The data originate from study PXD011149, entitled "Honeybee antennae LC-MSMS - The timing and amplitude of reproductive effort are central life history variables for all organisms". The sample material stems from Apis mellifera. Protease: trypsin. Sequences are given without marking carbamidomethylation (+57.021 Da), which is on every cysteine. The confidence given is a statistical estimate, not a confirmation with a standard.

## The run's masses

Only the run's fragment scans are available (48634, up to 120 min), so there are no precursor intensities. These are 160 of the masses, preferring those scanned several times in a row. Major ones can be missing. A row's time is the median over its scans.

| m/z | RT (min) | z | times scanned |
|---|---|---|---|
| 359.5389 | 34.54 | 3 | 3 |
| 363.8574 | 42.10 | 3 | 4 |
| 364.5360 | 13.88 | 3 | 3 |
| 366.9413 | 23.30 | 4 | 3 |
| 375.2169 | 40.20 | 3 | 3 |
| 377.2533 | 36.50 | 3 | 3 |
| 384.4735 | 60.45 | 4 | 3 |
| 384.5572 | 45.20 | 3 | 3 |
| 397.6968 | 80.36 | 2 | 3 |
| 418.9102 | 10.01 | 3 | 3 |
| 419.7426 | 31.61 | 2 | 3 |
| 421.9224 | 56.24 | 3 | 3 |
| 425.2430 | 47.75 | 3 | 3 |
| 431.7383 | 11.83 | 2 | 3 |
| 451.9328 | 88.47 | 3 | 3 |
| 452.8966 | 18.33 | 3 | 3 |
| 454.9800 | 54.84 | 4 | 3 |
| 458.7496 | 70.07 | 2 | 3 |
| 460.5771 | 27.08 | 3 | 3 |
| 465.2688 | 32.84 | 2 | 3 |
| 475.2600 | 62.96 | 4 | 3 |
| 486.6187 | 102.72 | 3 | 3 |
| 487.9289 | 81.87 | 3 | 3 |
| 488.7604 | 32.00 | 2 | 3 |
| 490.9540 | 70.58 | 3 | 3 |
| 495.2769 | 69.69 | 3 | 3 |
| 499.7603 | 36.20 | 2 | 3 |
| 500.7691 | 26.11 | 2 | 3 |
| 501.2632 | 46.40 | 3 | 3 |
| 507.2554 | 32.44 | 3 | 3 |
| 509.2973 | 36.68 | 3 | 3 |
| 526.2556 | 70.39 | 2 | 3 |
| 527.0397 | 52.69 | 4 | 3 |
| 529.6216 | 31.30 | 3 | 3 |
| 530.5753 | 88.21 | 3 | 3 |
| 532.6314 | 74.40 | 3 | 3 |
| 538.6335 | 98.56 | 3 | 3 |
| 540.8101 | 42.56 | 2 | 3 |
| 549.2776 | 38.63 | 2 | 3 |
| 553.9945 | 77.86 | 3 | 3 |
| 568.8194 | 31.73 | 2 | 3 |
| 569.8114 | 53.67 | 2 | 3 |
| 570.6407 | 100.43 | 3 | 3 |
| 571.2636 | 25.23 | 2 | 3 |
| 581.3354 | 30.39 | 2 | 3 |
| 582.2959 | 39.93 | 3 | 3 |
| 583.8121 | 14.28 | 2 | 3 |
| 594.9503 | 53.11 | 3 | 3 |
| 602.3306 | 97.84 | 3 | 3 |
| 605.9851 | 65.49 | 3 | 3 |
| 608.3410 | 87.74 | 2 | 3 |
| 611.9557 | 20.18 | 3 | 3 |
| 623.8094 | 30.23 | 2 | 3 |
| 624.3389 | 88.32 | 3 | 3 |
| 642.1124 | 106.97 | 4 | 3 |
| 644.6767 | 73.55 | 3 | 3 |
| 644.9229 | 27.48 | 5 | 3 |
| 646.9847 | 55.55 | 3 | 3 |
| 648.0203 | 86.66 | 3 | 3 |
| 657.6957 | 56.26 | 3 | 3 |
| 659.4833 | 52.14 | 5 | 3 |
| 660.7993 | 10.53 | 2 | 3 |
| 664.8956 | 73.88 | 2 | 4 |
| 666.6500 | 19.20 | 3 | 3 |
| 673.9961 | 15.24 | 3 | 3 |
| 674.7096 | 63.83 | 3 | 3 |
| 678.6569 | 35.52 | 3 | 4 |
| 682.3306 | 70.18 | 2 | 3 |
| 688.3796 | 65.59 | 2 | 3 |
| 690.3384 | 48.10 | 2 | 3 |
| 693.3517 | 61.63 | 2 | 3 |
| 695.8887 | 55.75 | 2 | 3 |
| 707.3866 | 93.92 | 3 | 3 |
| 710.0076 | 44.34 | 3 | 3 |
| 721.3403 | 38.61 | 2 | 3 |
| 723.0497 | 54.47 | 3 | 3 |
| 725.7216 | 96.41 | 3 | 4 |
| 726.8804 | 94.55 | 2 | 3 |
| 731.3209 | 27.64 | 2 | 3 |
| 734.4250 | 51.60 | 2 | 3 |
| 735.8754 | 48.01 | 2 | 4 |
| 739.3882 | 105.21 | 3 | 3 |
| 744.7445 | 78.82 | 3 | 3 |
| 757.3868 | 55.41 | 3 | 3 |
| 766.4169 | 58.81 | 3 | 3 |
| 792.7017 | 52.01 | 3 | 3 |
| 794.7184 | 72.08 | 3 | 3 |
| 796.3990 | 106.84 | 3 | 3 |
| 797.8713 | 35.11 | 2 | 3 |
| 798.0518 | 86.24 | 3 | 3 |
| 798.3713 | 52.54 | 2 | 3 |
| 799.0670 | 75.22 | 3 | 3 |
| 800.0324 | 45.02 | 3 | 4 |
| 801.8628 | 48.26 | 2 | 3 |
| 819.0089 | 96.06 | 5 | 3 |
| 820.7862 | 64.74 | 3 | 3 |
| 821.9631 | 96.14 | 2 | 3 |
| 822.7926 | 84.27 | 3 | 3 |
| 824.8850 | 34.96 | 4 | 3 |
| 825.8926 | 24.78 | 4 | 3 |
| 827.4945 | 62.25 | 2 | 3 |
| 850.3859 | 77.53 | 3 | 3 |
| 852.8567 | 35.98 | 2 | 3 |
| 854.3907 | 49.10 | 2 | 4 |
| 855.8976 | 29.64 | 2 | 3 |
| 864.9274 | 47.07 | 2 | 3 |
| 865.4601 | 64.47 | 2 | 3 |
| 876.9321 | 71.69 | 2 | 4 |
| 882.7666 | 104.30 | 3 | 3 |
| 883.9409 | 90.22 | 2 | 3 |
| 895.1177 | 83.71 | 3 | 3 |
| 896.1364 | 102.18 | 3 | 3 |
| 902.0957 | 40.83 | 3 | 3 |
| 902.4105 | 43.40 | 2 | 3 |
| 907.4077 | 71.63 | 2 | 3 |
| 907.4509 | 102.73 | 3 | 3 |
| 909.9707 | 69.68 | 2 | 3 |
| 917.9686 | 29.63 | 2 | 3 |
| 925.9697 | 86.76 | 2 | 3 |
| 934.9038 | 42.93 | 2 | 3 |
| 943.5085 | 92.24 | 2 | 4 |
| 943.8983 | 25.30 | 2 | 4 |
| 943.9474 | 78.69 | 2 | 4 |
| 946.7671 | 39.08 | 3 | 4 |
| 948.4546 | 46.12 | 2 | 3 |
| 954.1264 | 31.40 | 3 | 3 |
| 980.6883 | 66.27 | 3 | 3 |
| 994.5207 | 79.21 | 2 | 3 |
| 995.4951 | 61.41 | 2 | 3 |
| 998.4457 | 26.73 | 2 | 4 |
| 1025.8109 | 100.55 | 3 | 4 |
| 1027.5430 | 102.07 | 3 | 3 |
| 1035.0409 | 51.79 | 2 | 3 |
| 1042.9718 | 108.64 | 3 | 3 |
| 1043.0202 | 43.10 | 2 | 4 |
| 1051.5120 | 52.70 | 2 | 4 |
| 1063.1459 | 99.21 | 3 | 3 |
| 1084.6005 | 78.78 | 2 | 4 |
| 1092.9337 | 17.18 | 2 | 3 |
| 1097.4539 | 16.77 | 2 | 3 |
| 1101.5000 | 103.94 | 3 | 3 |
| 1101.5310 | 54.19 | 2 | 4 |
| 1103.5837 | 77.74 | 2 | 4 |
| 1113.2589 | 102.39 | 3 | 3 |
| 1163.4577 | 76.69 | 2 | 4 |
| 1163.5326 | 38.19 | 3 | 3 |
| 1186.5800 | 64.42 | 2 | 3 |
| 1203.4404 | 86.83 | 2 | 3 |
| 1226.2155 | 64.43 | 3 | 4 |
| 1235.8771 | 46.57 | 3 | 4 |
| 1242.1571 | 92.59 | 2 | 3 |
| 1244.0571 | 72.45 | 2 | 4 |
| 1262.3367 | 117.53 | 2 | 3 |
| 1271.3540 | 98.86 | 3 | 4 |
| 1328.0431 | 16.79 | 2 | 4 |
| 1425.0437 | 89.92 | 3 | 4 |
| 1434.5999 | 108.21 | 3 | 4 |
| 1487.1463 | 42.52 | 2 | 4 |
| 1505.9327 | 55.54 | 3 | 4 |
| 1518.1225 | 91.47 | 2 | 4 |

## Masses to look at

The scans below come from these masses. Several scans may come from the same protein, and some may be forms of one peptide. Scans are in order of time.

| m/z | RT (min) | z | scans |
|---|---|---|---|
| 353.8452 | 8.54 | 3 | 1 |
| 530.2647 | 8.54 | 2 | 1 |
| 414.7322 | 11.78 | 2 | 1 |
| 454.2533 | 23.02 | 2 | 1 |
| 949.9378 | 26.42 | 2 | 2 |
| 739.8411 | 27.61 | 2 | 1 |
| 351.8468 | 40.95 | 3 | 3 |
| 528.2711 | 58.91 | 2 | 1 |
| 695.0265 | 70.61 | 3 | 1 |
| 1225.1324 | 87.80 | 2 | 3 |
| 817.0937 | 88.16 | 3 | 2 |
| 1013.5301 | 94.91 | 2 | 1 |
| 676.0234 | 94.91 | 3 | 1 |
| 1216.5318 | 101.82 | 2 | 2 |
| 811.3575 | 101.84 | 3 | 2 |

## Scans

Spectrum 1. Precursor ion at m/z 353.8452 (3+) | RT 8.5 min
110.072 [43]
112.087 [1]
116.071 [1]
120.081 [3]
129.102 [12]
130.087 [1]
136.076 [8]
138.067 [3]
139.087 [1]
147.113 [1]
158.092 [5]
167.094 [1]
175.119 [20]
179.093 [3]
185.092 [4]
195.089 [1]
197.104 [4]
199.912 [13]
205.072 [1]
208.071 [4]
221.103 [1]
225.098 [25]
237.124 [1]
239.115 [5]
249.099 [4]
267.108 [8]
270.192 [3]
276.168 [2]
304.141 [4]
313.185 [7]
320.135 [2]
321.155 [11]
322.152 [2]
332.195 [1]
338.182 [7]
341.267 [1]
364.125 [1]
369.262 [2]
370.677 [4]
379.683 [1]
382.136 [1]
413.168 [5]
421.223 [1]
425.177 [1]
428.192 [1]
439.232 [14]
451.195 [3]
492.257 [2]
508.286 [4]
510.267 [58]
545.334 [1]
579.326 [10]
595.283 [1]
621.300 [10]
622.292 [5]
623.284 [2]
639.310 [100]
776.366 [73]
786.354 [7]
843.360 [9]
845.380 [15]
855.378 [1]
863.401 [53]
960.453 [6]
First choice: VPSHEATYR
Posterior probability: 99%
Could also be: none found
Protein: Vitellogenin (LOC726783, A0A7M7G8T6)
Marked peaks: 110.07 [immonium H] | 112.09 [immonium R-NH3] | 136.08 [immonium Y] | 158.09 [y1-NH3] | 175.12 [y1] | 185.09 [internal-PS] | 197.10 [internal-SH-CO] | 225.10 [internal-SH] | 239.12 [internal-HE-CO] | 249.10 [internal-HE-H2O] | 267.11 [internal-HE] | 304.14 [internal-PSH-H2O] | 321.16 [y2-NH3] | 322.15 [internal-PSH] | 338.18 [y2] | 379.68 [y6-H2O++] | 421.22 [b4] | 425.18 [internal-SHEA] | 439.23 [y3] | 451.20 [internal-PSHE] | 492.26 [y4-H2O] | 510.27 [y4] | 621.30 [b6] | 639.31 [y5] | 776.37 [y6] | 863.40 [y7] | 960.45 [y8]

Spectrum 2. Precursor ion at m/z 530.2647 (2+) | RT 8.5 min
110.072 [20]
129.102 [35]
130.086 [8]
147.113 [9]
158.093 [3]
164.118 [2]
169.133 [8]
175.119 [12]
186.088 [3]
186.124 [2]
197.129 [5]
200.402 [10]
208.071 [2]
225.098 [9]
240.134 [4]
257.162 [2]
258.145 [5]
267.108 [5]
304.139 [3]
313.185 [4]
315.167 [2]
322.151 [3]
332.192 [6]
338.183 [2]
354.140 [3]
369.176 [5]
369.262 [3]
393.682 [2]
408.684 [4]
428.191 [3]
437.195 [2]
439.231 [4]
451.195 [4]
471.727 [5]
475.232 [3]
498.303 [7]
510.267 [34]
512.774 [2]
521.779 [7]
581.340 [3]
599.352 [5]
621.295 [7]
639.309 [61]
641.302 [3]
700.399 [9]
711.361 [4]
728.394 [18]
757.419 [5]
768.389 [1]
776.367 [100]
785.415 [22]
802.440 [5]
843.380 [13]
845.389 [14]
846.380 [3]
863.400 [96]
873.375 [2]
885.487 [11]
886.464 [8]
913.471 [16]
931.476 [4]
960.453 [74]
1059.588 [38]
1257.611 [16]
Same neutral mass as scan 1, at another charge and at about the same time. The peaks in common include that scan's y1, y2, y3, y4, y5, y6, y7 and y8.
First choice: VPSHEATYR
Posterior probability: 99%
Could also be: none found
Protein: Vitellogenin (LOC726783, A0A7M7G8T6)
Marked peaks: 110.07 [immonium H] | 158.09 [y1-NH3] | 169.13 [a2] | 175.12 [y1] | 197.13 [b2] | 225.10 [internal-SH] | 267.11 [internal-HE] | 304.14 [internal-PSH-H2O] | 322.15 [internal-PSH] | 338.18 [y2] | 354.14 [internal-SHE] | 439.23 [y3] | 451.20 [internal-PSHE] | 471.73 [y8-H2O++] | 510.27 [y4] | 621.30 [b6] | 639.31 [y5] | 776.37 [y6] | 845.39 [y7-H2O] | 846.38 [y7-NH3] | 863.40 [y7] | 960.45 [y8]

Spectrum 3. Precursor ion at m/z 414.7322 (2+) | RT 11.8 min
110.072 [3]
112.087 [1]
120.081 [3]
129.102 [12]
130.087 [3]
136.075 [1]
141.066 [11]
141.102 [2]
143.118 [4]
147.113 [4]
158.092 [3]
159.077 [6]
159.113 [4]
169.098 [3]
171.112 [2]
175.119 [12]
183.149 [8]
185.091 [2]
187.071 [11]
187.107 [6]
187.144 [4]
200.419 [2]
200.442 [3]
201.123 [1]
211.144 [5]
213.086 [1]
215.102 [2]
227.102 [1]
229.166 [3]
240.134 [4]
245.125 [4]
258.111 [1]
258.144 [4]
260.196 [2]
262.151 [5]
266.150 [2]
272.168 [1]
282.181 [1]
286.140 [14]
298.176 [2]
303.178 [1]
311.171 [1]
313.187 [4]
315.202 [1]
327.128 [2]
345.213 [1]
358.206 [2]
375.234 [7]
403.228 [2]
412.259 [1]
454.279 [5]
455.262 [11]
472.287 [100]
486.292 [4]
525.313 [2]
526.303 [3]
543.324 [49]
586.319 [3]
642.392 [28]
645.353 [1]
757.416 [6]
First choice: ADVAPLSR
Posterior probability: 99%
Could also be: none found
Protein: Vitellogenin (LOC726783, A0A7M7G8T6)
Marked peaks: 112.09 [immonium R-NH3] | 141.10 [internal-AP-CO] | 143.12 [internal-VA-CO] | 158.09 [y1-NH3] | 159.08 [a2] | 169.10 [internal-AP] | 171.11 [internal-VA] | 175.12 [y1] | 183.15 [internal-PL-CO] | 187.07 [b2] | 187.11 [internal-DV-CO] | 201.12 [internal-LS] | 211.14 [internal-PL] | 215.10 [internal-DV] | 245.13 [y2-NH3] | 258.14 [a3] | 262.15 [y2] | 272.17 [y5++] | 282.18 [internal-APL] | 286.14 [b3] | 298.18 [internal-PLS] | 313.19 [y6-NH3++] | 358.21 [y3-NH3] | 375.23 [y3] | 454.28 [y4-H2O] | 455.26 [y4-NH3] | 472.29 [y4] | 525.31 [y5-H2O] | 526.30 [y5-NH3] | 543.32 [y5] | 642.39 [y6] | 757.42 [y7]

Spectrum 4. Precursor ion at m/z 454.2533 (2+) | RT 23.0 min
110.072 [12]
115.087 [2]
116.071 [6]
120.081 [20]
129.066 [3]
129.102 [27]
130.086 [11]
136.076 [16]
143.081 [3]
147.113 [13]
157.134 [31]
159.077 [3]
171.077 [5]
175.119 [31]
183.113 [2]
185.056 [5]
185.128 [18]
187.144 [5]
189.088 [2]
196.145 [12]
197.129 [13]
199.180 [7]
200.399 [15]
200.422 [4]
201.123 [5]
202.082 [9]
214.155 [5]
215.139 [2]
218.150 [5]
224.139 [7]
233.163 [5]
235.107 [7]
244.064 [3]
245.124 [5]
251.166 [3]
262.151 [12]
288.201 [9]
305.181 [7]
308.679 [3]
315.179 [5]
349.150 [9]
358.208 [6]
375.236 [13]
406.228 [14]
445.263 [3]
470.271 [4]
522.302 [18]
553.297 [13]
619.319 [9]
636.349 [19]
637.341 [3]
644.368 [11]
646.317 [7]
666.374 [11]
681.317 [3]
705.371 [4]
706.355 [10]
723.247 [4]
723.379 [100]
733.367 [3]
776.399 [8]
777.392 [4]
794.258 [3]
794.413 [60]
First choice: LASNFLSR
Posterior probability: 99%
Could also be: none found
Protein: NPC intracellular cholesterol transporter 1 isoform X4 (LOC552375, A0A7M7GZ18)
Marked peaks: 120.08 [immonium F] | 157.13 [a2] | 159.08 [internal-AS] | 175.12 [y1] | 183.11 [internal-LS-H2O] | 185.13 [b2] | 201.12 [internal-LS] | 202.08 [internal-SN] | 245.12 [y2-NH3] | 262.15 [y2] | 349.15 [internal-SNF] | 358.21 [y3-NH3] | 375.24 [y3] | 522.30 [y4] | 619.32 [y5-NH3] | 636.35 [y5] | 705.37 [y6-H2O] | 706.36 [y6-NH3] | 723.38 [y6] | 776.40 [y7-H2O] | 777.39 [y7-NH3] | 794.41 [y7]

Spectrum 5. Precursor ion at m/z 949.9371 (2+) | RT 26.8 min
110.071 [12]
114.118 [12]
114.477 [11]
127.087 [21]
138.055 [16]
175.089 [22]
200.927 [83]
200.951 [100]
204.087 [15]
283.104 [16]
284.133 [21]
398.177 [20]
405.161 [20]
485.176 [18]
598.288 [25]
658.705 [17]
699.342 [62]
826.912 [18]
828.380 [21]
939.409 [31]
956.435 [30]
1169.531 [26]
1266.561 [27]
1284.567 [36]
First choice: AMQGNLDNVQETSLNHGA
Posterior probability: 90%
Could also be: none found
Protein: NPC intracellular cholesterol transporter 1 isoform X4 (LOC552375, A0A7M7GZ18)
Marked peaks: 110.07 [immonium H] | 175.09 [a2] | 284.13 [y3] | 398.18 [y4] | 485.18 [b5-NH3] | 598.29 [y6] | 699.34 [y7] | 828.38 [y8] | 939.41 [y9-NH3] | 956.44 [y9] | 1169.53 [y11] | 1266.56 [y12-H2O] | 1284.57 [y12]

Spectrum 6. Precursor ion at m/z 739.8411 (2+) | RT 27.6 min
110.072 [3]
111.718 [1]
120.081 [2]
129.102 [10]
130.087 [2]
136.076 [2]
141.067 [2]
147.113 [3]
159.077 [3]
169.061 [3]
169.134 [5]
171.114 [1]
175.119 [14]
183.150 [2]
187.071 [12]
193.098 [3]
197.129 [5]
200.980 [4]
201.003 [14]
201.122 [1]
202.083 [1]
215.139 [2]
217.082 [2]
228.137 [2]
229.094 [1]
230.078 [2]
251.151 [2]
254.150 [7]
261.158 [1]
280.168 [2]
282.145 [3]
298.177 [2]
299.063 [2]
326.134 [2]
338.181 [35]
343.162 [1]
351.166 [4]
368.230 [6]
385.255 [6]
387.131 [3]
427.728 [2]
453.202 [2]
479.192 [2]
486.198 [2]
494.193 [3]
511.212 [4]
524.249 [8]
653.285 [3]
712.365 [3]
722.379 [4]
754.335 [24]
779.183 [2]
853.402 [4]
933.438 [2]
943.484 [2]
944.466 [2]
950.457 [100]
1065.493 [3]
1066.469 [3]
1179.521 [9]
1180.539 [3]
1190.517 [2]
First choice: EGINDPVTEADYR
Posterior probability: 99%
Could also be: none found
Protein: inositol-phosphate phosphatase (LOC726824, A0A7M7MWN0)
Marked peaks: 136.08 [immonium Y] | 159.08 [a2] | 169.06 [b2-H2O] | 169.13 [internal-PV-CO] | 171.11 [internal-GI] | 175.12 [y1] | 187.07 [b2] | 197.13 [internal-PV] | 201.12 [internal-VT] | 202.08 [internal-ND-CO] | 230.08 [internal-ND] | 282.15 [b3-H2O] | 298.18 [internal-PVT] | 338.18 [y2] | 343.16 [internal-IND] | 453.20 [y3] | 511.21 [b5-H2O] | 524.25 [y4] | 653.29 [y5] | 754.34 [y6] | 853.40 [y7] | 933.44 [y8-NH3] | 950.46 [y8] | 1065.49 [y9] | 1179.52 [y10]

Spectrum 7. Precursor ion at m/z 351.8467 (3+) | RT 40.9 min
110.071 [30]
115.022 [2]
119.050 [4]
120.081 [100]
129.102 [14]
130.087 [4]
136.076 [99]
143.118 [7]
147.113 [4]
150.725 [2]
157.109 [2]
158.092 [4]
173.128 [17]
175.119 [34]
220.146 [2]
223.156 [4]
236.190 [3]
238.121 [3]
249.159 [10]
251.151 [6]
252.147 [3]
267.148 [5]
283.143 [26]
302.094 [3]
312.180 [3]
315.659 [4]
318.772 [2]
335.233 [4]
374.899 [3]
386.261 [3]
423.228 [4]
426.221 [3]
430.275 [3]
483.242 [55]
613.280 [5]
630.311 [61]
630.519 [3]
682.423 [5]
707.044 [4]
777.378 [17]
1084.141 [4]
First choice: IYFFGNHR
Posterior probability: 99%
Could also be: none found
Protein: Vitellogenin (LOC726783, A0A7M7G8T6)
Marked peaks: 110.07 [immonium H] | 120.08 [immonium F] | 136.08 [immonium Y] | 157.11 [y1-H2O] | 158.09 [y1-NH3] | 175.12 [y1] | 249.16 [a2] | 312.18 [y2] | 315.66 [y5++] | 426.22 [y3] | 483.24 [y4] | 613.28 [y5-NH3] | 630.31 [y5] | 777.38 [y6]

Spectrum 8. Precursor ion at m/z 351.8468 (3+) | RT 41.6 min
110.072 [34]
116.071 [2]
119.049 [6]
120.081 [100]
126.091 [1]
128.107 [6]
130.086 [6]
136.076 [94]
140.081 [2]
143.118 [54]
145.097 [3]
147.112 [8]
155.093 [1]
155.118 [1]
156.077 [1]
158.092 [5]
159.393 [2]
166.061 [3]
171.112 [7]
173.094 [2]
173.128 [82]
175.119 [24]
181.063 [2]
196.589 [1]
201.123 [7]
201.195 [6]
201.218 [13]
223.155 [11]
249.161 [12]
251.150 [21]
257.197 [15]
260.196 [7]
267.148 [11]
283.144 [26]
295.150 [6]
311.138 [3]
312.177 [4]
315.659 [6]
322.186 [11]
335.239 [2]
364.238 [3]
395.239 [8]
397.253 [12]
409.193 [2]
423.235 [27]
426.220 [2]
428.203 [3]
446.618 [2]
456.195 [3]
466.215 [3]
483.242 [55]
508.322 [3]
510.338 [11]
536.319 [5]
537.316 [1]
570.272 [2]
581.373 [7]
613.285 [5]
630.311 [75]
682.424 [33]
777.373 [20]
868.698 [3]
The same precursor as scan 7. Recurring here: that scan's y1, y2, y3, y4, y5, y5++ and y6.
First choice: IYFFGNHR
Posterior probability: 99%
Could also be: none found
Protein: Vitellogenin (LOC726783, A0A7M7G8T6)
Marked peaks: 110.07 [immonium H] | 120.08 [immonium F] | 136.08 [immonium Y] | 158.09 [y1-NH3] | 175.12 [y1] | 249.16 [a2] | 283.14 [internal-YF-CO] | 295.15 [y2-NH3] | 311.14 [internal-YF] | 312.18 [y2] | 315.66 [y5++] | 409.19 [y3-NH3] | 426.22 [y3] | 456.20 [internal-FGNH] | 466.22 [y4-NH3] | 483.24 [y4] | 613.29 [y5-NH3] | 630.31 [y5] | 777.37 [y6]
Likely also present: SLGITALHIK, 3+, precursor 351.55. Ions: 147.11 [y1] | 201.12 [b2] | 260.20 [y2] | 397.25 [y3] | 510.34 [y4] | 581.37 [y5] | 682.42 [y6]

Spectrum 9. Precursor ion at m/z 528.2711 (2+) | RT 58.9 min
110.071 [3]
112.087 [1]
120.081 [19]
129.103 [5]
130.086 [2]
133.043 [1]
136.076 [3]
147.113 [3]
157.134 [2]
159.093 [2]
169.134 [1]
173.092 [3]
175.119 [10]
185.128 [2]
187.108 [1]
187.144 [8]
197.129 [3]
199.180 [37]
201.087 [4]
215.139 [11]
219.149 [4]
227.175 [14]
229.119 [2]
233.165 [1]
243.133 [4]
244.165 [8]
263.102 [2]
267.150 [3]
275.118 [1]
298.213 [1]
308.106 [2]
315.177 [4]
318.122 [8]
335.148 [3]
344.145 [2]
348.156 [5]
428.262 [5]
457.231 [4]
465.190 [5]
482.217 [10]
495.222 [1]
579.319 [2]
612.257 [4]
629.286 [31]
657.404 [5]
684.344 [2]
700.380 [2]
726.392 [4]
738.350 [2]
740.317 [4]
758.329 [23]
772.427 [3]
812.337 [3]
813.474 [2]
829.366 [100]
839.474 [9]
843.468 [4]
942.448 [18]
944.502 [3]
First choice: LLAEFFCR
Posterior probability: 99%
Could also be: none found
Protein: NPC intracellular cholesterol transporter 1 isoform X4 (LOC552375, A0A7M7GZ18)
Marked peaks: 112.09 [immonium R-NH3] | 120.08 [immonium F] | 133.04 [immonium C(cam)] | 157.13 [internal-LA-CO] | 173.09 [internal-AE-CO] | 175.12 [y1] | 185.13 [internal-LA] | 199.18 [a2] | 201.09 [internal-AE] | 227.18 [b2] | 298.21 [b3] | 308.11 [internal-FC] | 318.12 [y2-NH3] | 335.15 [y2] | 348.16 [internal-AEF] | 465.19 [y3-NH3] | 482.22 [y3] | 495.22 [internal-AEFF] | 612.26 [y4-NH3] | 629.29 [y4] | 740.32 [y5-H2O] | 758.33 [y5] | 812.34 [y6-NH3] | 829.37 [y6] | 942.45 [y7]

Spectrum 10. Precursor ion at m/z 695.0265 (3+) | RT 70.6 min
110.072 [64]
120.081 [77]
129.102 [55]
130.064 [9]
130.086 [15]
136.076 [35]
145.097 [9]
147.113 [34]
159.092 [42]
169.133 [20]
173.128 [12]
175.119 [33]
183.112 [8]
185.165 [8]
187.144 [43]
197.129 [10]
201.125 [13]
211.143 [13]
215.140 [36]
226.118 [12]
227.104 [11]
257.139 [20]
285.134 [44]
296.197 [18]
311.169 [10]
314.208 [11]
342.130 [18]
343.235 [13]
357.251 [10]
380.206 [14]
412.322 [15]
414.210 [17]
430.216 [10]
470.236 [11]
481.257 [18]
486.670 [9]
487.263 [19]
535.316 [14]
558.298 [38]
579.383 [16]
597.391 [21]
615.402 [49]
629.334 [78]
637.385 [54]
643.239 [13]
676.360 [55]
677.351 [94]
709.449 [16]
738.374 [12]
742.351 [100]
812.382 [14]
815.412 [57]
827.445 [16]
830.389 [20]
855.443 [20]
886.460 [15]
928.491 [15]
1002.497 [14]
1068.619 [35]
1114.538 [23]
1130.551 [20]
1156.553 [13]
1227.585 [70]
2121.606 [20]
First choice: YIHVTTDPVELWAAPQSR
Posterior probability: 90%
Could also be: none found
Protein: NPC intracellular cholesterol transporter 1 isoform X4 (LOC552375, A0A7M7GZ18)
Marked peaks: 110.07 [immonium H] | 136.08 [immonium Y] | 159.09 [immonium W] | 175.12 [y1] | 414.21 [b3] | 470.24 [y4-NH3] | 487.26 [y4] | 558.30 [y5] | 629.33 [y6] | 812.38 [b7-H2O] | 815.41 [y7] | 830.39 [b7] | 928.49 [y8]

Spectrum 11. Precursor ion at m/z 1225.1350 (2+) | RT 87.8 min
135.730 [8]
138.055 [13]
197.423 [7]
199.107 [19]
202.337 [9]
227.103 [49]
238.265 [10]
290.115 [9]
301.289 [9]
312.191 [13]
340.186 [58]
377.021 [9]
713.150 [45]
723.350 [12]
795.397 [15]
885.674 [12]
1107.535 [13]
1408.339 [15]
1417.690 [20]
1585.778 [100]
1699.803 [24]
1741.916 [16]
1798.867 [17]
First choice: TPIPEIVNPASTSLYAYTNLER
Posterior probability: 90%
Could also be: none found
Protein: Vitellogenin (LOC726783, A0A7M7G8T6)
Marked peaks: 199.11 [b2] | 227.10 [internal-PE] | 312.19 [b3] | 340.19 [internal-IPE] | 795.40 [y6] | 1417.69 [y12] | 1585.78 [y14] | 1699.80 [y15] | 1798.87 [y16]

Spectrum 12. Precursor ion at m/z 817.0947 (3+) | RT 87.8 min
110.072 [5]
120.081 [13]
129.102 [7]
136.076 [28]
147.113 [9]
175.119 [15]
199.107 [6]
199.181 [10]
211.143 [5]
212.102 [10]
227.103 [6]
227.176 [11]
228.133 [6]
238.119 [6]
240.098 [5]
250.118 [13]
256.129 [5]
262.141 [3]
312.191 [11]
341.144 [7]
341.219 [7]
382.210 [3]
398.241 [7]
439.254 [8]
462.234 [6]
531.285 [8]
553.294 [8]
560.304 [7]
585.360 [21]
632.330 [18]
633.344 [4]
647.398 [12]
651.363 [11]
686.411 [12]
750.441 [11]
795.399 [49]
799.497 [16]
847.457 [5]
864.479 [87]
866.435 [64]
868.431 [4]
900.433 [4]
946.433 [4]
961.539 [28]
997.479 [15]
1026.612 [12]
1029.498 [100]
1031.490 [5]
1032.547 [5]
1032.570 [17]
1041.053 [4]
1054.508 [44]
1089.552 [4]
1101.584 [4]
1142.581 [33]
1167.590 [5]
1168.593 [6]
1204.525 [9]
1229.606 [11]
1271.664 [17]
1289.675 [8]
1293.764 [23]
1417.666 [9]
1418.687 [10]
Same neutral mass as scan 11, at another charge and at about the same time. Recurring here: scan 11's b2, b3 and y6.
First choice: TPIPEIVNPASTSLYAYTNLER
Posterior probability: 99%
Could also be: none found
Protein: Vitellogenin (LOC726783, A0A7M7G8T6)
Marked peaks: 136.08 [immonium Y] | 175.12 [y1] | 199.11 [b2] | 211.14 [internal-PI] | 212.10 [internal-NP] | 227.10 [internal-PE] | 228.13 [internal-NL] | 238.12 [internal-PAS-H2O] | 256.13 [internal-PAS] | 312.19 [b3] | 382.21 [internal-VNPA] | 439.25 [internal-PEIV] | 531.29 [y4] | 553.29 [internal-PEIVN] | 632.33 [y5] | 651.36 [b6] | 750.44 [b7] | 795.40 [y6] | 847.46 [b8-NH3] | 864.48 [b8] | 866.44 [y7] | 961.54 [b9] | 1029.50 [y8] | 1032.57 [b10] | 1101.58 [b11-H2O] | 1142.58 [y9] | 1229.61 [y10] | 1289.68 [b13-H2O]

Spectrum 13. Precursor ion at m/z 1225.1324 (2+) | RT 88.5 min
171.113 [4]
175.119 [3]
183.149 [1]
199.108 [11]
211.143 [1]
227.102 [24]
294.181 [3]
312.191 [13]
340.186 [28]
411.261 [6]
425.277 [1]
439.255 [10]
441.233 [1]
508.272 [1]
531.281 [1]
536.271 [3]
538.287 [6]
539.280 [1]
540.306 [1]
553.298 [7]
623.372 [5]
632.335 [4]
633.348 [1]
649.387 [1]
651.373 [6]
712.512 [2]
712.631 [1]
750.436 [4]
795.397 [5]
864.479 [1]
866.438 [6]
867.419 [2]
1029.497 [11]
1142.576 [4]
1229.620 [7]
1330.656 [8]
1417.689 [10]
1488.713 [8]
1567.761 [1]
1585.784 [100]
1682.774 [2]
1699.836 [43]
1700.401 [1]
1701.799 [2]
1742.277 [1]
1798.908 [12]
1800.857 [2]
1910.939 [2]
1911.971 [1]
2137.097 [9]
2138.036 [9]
The same precursor as scan 11. The peaks in common include that scan's b2, b3, y6, y12, y14 and y15.
First choice: TPIPEIVNPASTSLYAYTNLER
Posterior probability: 99%
Could also be: none found
Protein: Vitellogenin (LOC726783, A0A7M7G8T6)
Marked peaks: 171.11 [a2] | 175.12 [y1] | 183.15 [internal-PI-CO] | 199.11 [b2] | 211.14 [internal-PI] | 227.10 [internal-PE] | 294.18 [b3-H2O] | 312.19 [b3] | 340.19 [internal-IPE] | 439.26 [internal-PEIV] | 531.28 [y4] | 538.29 [b5] | 553.30 [internal-PEIVN] | 623.37 [a6] | 632.34 [y5] | 633.35 [b6-H2O] | 649.39 [internal-PIPEIV] | 651.37 [b6] | 750.44 [b7] | 795.40 [y6] | 864.48 [b8] | 866.44 [y7] | 1029.50 [y8] | 1142.58 [y9] | 1229.62 [y10] | 1330.66 [y11] | 1417.69 [y12] | 1488.71 [y13] | 1567.76 [y14-H2O] | 1585.78 [y14] | 1682.77 [y15-NH3] | 1699.84 [y15] | 1798.91 [y16] | 1911.97 [y17] | 2138.04 [y19]

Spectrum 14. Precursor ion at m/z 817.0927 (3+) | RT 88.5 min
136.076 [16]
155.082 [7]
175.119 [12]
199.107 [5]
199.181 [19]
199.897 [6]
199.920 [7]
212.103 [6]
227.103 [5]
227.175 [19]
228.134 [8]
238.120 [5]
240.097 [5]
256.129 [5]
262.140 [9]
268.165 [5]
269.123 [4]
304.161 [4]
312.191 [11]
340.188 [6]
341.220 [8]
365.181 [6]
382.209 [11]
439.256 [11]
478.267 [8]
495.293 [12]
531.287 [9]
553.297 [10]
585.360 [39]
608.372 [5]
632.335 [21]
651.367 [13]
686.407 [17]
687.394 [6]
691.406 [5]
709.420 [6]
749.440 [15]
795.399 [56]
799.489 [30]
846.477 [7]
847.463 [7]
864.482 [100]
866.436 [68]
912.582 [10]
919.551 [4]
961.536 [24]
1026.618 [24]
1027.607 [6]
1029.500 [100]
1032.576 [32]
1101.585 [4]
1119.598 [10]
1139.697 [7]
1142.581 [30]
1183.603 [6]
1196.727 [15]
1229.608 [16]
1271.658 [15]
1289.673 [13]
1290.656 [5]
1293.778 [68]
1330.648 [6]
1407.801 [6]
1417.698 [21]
Same neutral mass as scan 11, in a different charge state. Shared peaks include scan 11's b2, b3, y6 and y12.
First choice: TPIPEIVNPASTSLYAYTNLER
Posterior probability: 99%
Could also be: none found
Protein: Vitellogenin (LOC726783, A0A7M7G8T6)
Marked peaks: 136.08 [immonium Y] | 175.12 [y1] | 199.11 [b2] | 212.10 [internal-NP] | 227.10 [internal-PE] | 228.13 [internal-NL] | 238.12 [internal-PAS-H2O] | 256.13 [internal-PAS] | 304.16 [y2] | 312.19 [b3] | 340.19 [internal-IPE] | 382.21 [internal-VNPA] | 439.26 [internal-PEIV] | 531.29 [y4] | 553.30 [internal-PEIVN] | 632.34 [y5] | 651.37 [b6] | 795.40 [y6] | 846.48 [b8-H2O] | 847.46 [b8-NH3] | 864.48 [b8] | 866.44 [y7] | 961.54 [b9] | 1029.50 [y8] | 1032.58 [b10] | 1101.59 [b11-H2O] | 1119.60 [b11] | 1142.58 [y9] | 1229.61 [y10] | 1289.67 [b13-H2O] | 1290.66 [b13-NH3] | 1330.65 [y11] | 1417.70 [y12]

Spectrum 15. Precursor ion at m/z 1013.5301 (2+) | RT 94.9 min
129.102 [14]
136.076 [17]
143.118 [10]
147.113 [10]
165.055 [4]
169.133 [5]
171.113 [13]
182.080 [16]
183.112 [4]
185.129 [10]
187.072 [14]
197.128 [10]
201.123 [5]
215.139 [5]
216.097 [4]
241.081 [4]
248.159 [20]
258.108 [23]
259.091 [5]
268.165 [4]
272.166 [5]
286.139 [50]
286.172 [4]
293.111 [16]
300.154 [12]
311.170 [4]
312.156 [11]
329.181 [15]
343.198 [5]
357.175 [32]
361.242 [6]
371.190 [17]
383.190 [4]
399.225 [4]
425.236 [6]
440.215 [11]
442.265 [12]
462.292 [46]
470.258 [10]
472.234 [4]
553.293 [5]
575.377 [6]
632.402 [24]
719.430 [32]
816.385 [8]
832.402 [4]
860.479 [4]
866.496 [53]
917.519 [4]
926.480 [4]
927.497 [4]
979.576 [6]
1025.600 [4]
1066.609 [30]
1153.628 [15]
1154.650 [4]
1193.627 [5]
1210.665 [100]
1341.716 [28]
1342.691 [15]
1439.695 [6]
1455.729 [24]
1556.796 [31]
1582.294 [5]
First choice: VADALTNMGSSIFSGITLTK
Posterior probability: 99%
Could also be: none found
Protein: NPC intracellular cholesterol transporter 1 isoform X4 (LOC552375, A0A7M7GZ18)
Marked peaks: 129.10 [y1-H2O] | 143.12 [a2] | 147.11 [y1] | 171.11 [b2] | 183.11 [internal-SI-H2O] | 185.13 [internal-AL] | 187.07 [internal-AD] | 197.13 [internal-LT-H2O] | 201.12 [internal-SI] | 215.14 [internal-LT] | 216.10 [internal-TN] | 248.16 [y2] | 258.11 [internal-ADA] | 286.14 [b3] | 300.15 [internal-DAL] | 329.18 [a4] | 357.18 [b4] | 361.24 [y3] | 371.19 [internal-ADAL] | 442.27 [a5] | 462.29 [y4] | 470.26 [b5] | 553.29 [b6-H2O] | 575.38 [y5] | 632.40 [y6] | 719.43 [y7] | 816.39 [b8] | 866.50 [y8] | 979.58 [y9] | 1066.61 [y10] | 1153.63 [y11] | 1193.63 [y12-NH3] | 1210.67 [y12] | 1341.72 [y13] | 1455.73 [y14] | 1556.80 [y15]

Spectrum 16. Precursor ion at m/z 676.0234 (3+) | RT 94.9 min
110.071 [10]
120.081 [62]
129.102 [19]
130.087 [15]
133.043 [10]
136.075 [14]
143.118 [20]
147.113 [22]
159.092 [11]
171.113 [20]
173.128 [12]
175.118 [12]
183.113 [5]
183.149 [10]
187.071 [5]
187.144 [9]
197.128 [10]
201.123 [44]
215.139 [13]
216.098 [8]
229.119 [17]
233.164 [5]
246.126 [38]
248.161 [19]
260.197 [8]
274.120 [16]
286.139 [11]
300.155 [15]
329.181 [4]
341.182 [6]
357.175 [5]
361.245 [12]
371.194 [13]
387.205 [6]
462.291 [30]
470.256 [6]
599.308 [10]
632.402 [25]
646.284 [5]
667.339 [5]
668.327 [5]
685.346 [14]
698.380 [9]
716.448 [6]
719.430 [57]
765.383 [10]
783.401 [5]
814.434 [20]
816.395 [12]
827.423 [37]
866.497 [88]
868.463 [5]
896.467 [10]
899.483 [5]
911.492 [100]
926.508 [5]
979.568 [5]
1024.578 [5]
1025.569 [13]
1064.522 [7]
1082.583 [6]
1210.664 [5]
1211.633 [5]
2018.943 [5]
The same neutral mass as scan 15, in a different charge state and at about the same time. Shared peaks include that scan's y1, y2, y3, y4, y6, y7, y8 and y12.
First choice: VADALTNMGSSIFSGITLTK
Posterior probability: 99%
Could also be: none found
Protein: NPC intracellular cholesterol transporter 1 isoform X4 (LOC552375, A0A7M7GZ18)
Marked peaks: 120.08 [immonium F] | 129.10 [y1-H2O] | 130.09 [y1-NH3] | 143.12 [a2] | 147.11 [y1] | 171.11 [b2] | 173.13 [internal-SI-CO] | 183.11 [internal-SI-H2O] | 187.07 [internal-AD] | 187.14 [internal-LT-CO] | 197.13 [internal-LT-H2O] | 201.12 [internal-SI] | 215.14 [internal-LT] | 216.10 [internal-TN] | 248.16 [y2] | 286.14 [b3] | 300.16 [internal-DAL] | 329.18 [a4] | 357.18 [b4] | 361.25 [y3] | 371.19 [internal-ADAL] | 462.29 [y4] | 470.26 [b5] | 632.40 [y6] | 667.34 [b7-H2O] | 668.33 [b7-NH3] | 685.35 [b7] | 719.43 [y7] | 816.40 [b8] | 866.50 [y8] | 1210.66 [y12]

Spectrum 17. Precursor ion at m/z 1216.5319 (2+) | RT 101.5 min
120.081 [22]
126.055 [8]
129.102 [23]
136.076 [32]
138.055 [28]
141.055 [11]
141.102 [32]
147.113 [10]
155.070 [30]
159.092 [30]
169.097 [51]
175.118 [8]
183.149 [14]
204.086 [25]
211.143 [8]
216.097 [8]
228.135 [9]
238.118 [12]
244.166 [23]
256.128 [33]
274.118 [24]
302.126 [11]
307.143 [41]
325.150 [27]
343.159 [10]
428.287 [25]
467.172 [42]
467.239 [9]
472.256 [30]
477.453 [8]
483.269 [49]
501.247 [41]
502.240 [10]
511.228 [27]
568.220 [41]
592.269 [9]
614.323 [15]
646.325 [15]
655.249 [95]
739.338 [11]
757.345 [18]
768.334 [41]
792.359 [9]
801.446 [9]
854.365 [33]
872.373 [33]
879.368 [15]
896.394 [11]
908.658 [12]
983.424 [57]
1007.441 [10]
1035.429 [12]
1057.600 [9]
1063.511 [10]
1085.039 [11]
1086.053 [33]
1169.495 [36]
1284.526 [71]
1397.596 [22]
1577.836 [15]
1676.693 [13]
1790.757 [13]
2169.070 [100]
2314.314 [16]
First choice: PASSWLDDYIDWSQLSTCCK
Posterior probability: 99%
Could also be: none found
Protein: NPC intracellular cholesterol transporter 1 isoform X4 (LOC552375, A0A7M7GZ18)
Marked peaks: 129.10 [y1-H2O] | 136.08 [immonium Y] | 141.10 [a2] | 147.11 [y1] | 159.09 [immonium W] | 169.10 [b2] | 216.10 [internal-SQ] | 228.14 [a3] | 238.12 [b3-H2O] | 256.13 [b3] | 274.12 [internal-SW] | 307.14 [y2] | 325.15 [b4-H2O] | 343.16 [b4] | 467.17 [y3] | 511.23 [b5-H2O] | 568.22 [y4] | 655.25 [y5] | 739.34 [b7-H2O] | 757.35 [b7] | 768.33 [y6] | 854.37 [b8-H2O] | 872.37 [b8] | 879.37 [y7-NH3] | 896.39 [y7] | 983.42 [y8] | 1007.44 [a9] | 1035.43 [b9] | 1169.50 [y9] | 1284.53 [y10] | 1397.60 [y11]

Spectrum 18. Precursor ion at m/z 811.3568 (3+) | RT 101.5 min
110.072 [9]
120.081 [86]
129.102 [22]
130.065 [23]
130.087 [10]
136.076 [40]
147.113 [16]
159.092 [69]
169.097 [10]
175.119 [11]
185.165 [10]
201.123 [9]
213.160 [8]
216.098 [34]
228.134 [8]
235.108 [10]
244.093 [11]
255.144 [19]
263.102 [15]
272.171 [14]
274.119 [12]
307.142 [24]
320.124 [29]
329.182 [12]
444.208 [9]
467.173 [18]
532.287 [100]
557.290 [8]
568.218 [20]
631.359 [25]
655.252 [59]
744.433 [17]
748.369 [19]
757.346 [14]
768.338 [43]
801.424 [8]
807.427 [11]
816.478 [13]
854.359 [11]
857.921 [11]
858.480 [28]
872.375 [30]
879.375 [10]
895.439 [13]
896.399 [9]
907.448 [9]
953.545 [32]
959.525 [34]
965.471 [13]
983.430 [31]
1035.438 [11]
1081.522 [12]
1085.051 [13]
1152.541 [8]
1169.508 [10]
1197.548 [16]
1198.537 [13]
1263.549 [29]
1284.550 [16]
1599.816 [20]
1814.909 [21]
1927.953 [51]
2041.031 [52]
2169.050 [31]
Same neutral mass as scan 17, at another charge and at about the same time. The peaks in common include scan 17's y2, y3, y4, y5, y6, y7, y8 and y9.
First choice: PASSWLDDYIDWSQLSTCCK
Posterior probability: 99%
Could also be: none found
Protein: NPC intracellular cholesterol transporter 1 isoform X4 (LOC552375, A0A7M7GZ18)
Marked peaks: 129.10 [y1-H2O] | 130.09 [y1-NH3] | 136.08 [immonium Y] | 147.11 [y1] | 159.09 [immonium W] | 169.10 [b2] | 228.13 [a3] | 307.14 [y2] | 329.18 [internal-SQL] | 467.17 [y3] | 568.22 [y4] | 655.25 [y5] | 757.35 [b7] | 768.34 [y6] | 854.36 [b8-H2O] | 872.38 [b8] | 879.38 [y7-NH3] | 896.40 [y7] | 983.43 [y8] | 1035.44 [b9] | 1169.51 [y9] | 1263.55 [b11]

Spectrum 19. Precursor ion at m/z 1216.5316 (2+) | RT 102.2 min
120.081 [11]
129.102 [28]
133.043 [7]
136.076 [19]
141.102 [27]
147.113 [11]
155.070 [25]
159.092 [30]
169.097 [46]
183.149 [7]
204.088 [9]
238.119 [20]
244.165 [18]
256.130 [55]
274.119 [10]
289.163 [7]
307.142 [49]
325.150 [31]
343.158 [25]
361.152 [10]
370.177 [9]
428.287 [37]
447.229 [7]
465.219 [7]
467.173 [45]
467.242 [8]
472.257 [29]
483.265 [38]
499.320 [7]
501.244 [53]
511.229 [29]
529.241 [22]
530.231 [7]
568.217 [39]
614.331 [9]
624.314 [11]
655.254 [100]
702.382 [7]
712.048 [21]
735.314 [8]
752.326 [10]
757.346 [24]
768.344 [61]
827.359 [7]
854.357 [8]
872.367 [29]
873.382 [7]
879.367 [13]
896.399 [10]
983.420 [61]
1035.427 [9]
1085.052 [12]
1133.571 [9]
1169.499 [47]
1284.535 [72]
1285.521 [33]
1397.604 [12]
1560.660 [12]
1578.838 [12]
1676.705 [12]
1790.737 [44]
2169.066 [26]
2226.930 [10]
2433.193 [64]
Same neutral mass as scan 18, at another charge. The peaks in common include that scan's y2, y3, y4, y5, y6, y7, y8 and y9.
First choice: PASSWLDDYIDWSQLSTCCK
Posterior probability: 99%
Could also be: none found
Protein: NPC intracellular cholesterol transporter 1 isoform X4 (LOC552375, A0A7M7GZ18)
Marked peaks: 129.10 [y1-H2O] | 133.04 [immonium C(cam)] | 136.08 [immonium Y] | 141.10 [a2] | 147.11 [y1] | 159.09 [immonium W] | 169.10 [b2] | 238.12 [b3-H2O] | 256.13 [b3] | 274.12 [internal-SW] | 307.14 [y2] | 325.15 [b4-H2O] | 343.16 [b4] | 361.15 [internal-SSW] | 467.17 [y3] | 501.24 [a5] | 511.23 [b5-H2O] | 529.24 [b5] | 568.22 [y4] | 624.31 [b6-H2O] | 655.25 [y5] | 757.35 [b7] | 768.34 [y6] | 854.36 [b8-H2O] | 872.37 [b8] | 879.37 [y7-NH3] | 896.40 [y7] | 983.42 [y8] | 1035.43 [b9] | 1169.50 [y9] | 1284.54 [y10] | 1397.60 [y11] | 1560.66 [y12] | 1790.74 [y14]

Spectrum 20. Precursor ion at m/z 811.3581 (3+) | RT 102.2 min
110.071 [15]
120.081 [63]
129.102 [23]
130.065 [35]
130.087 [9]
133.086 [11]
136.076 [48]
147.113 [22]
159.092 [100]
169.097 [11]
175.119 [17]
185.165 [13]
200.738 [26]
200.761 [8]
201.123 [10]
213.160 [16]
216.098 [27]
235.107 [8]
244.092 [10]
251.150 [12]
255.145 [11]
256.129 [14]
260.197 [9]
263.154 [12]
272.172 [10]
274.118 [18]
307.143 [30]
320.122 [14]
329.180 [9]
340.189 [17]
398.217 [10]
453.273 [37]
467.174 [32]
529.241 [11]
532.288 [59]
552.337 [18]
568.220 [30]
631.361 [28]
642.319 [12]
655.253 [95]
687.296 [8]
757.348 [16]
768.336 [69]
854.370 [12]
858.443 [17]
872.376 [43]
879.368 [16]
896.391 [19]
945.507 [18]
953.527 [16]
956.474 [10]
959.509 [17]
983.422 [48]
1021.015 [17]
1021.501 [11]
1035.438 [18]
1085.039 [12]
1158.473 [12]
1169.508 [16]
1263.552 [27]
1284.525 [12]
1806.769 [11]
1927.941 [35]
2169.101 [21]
Same neutral mass as scan 17, at another charge. Shared peaks include scan 17's y3, y4, y5, y6, y7, y8, y9 and y10.
First choice: PASSWLDDYIDWSQLSTCCK
Posterior probability: 99%
Could also be: none found
Protein: NPC intracellular cholesterol transporter 1 isoform X4 (LOC552375, A0A7M7GZ18)
Marked peaks: 129.10 [y1-H2O] | 130.09 [y1-NH3] | 136.08 [immonium Y] | 147.11 [y1] | 159.09 [immonium W] | 169.10 [b2] | 201.12 [internal-LS] | 216.10 [internal-SQ] | 256.13 [b3] | 274.12 [internal-SW] | 307.14 [y2] | 329.18 [internal-SQL] | 467.17 [y3] | 529.24 [b5] | 568.22 [y4] | 642.32 [b6] | 655.25 [y5] | 757.35 [b7] | 768.34 [y6] | 854.37 [b8-H2O] | 872.38 [b8] | 879.37 [y7-NH3] | 896.39 [y7] | 983.42 [y8] | 1035.44 [b9] | 1169.51 [y9] | 1263.55 [b11] | 1284.53 [y10]

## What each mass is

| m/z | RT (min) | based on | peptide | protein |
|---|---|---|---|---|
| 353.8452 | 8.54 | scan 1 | VPSHEATYR | Vitellogenin (A0A7M7G8T6) |
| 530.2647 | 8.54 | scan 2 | VPSHEATYR | Vitellogenin (A0A7M7G8T6) |
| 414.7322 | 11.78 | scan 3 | ADVAPLSR | Vitellogenin (A0A7M7G8T6) |
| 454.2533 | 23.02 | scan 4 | LASNFLSR | NPC intracellular cholesterol transporter 1 isoform X4 (A0A7M7GZ18) |
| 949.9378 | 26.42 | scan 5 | AMQGNLDNVQETSLNHGA | NPC intracellular cholesterol transporter 1 isoform X4 (A0A7M7GZ18) |
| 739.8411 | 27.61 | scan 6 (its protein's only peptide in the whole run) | EGINDPVTEADYR | inositol-phosphate phosphatase (A0A7M7MWN0) (rests on one peptide) |
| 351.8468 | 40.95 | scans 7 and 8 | IYFFGNHR | Vitellogenin (A0A7M7G8T6) |
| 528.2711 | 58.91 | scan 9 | LLAEFFCR | NPC intracellular cholesterol transporter 1 isoform X4 (A0A7M7GZ18) |
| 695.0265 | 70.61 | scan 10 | YIHVTTDPVELWAAPQSR | NPC intracellular cholesterol transporter 1 isoform X4 (A0A7M7GZ18) |
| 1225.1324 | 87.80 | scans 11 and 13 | TPIPEIVNPASTSLYAYTNLER | Vitellogenin (A0A7M7G8T6) |
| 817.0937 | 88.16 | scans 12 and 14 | TPIPEIVNPASTSLYAYTNLER | Vitellogenin (A0A7M7G8T6) |
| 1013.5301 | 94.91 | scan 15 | VADALTNMGSSIFSGITLTK | NPC intracellular cholesterol transporter 1 isoform X4 (A0A7M7GZ18) |
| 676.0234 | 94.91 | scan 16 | VADALTNMGSSIFSGITLTK | NPC intracellular cholesterol transporter 1 isoform X4 (A0A7M7GZ18) |
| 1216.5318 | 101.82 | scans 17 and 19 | PASSWLDDYIDWSQLSTCCK | NPC intracellular cholesterol transporter 1 isoform X4 (A0A7M7GZ18) |
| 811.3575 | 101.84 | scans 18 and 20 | PASSWLDDYIDWSQLSTCCK | NPC intracellular cholesterol transporter 1 isoform X4 (A0A7M7GZ18) |

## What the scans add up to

- Scans 1, 2, 3, 7, 8, 11, 12, 13 and 14: 4 peptides of Vitellogenin (LOC726783, A0A7M7G8T6). These scans cover residues 14-22, 196-203, 222-229 and 293-314 of its 319 residues.
- Scans 4, 5, 9, 10, 15, 16, 17, 18, 19 and 20: 6 peptides of NPC intracellular cholesterol transporter 1 isoform X4 (LOC552375, A0A7M7GZ18). These scans cover residues 115-122, 393-400, 429-446, 1000-1019, 1256-1275 and 1335-1352 of its 1352 residues.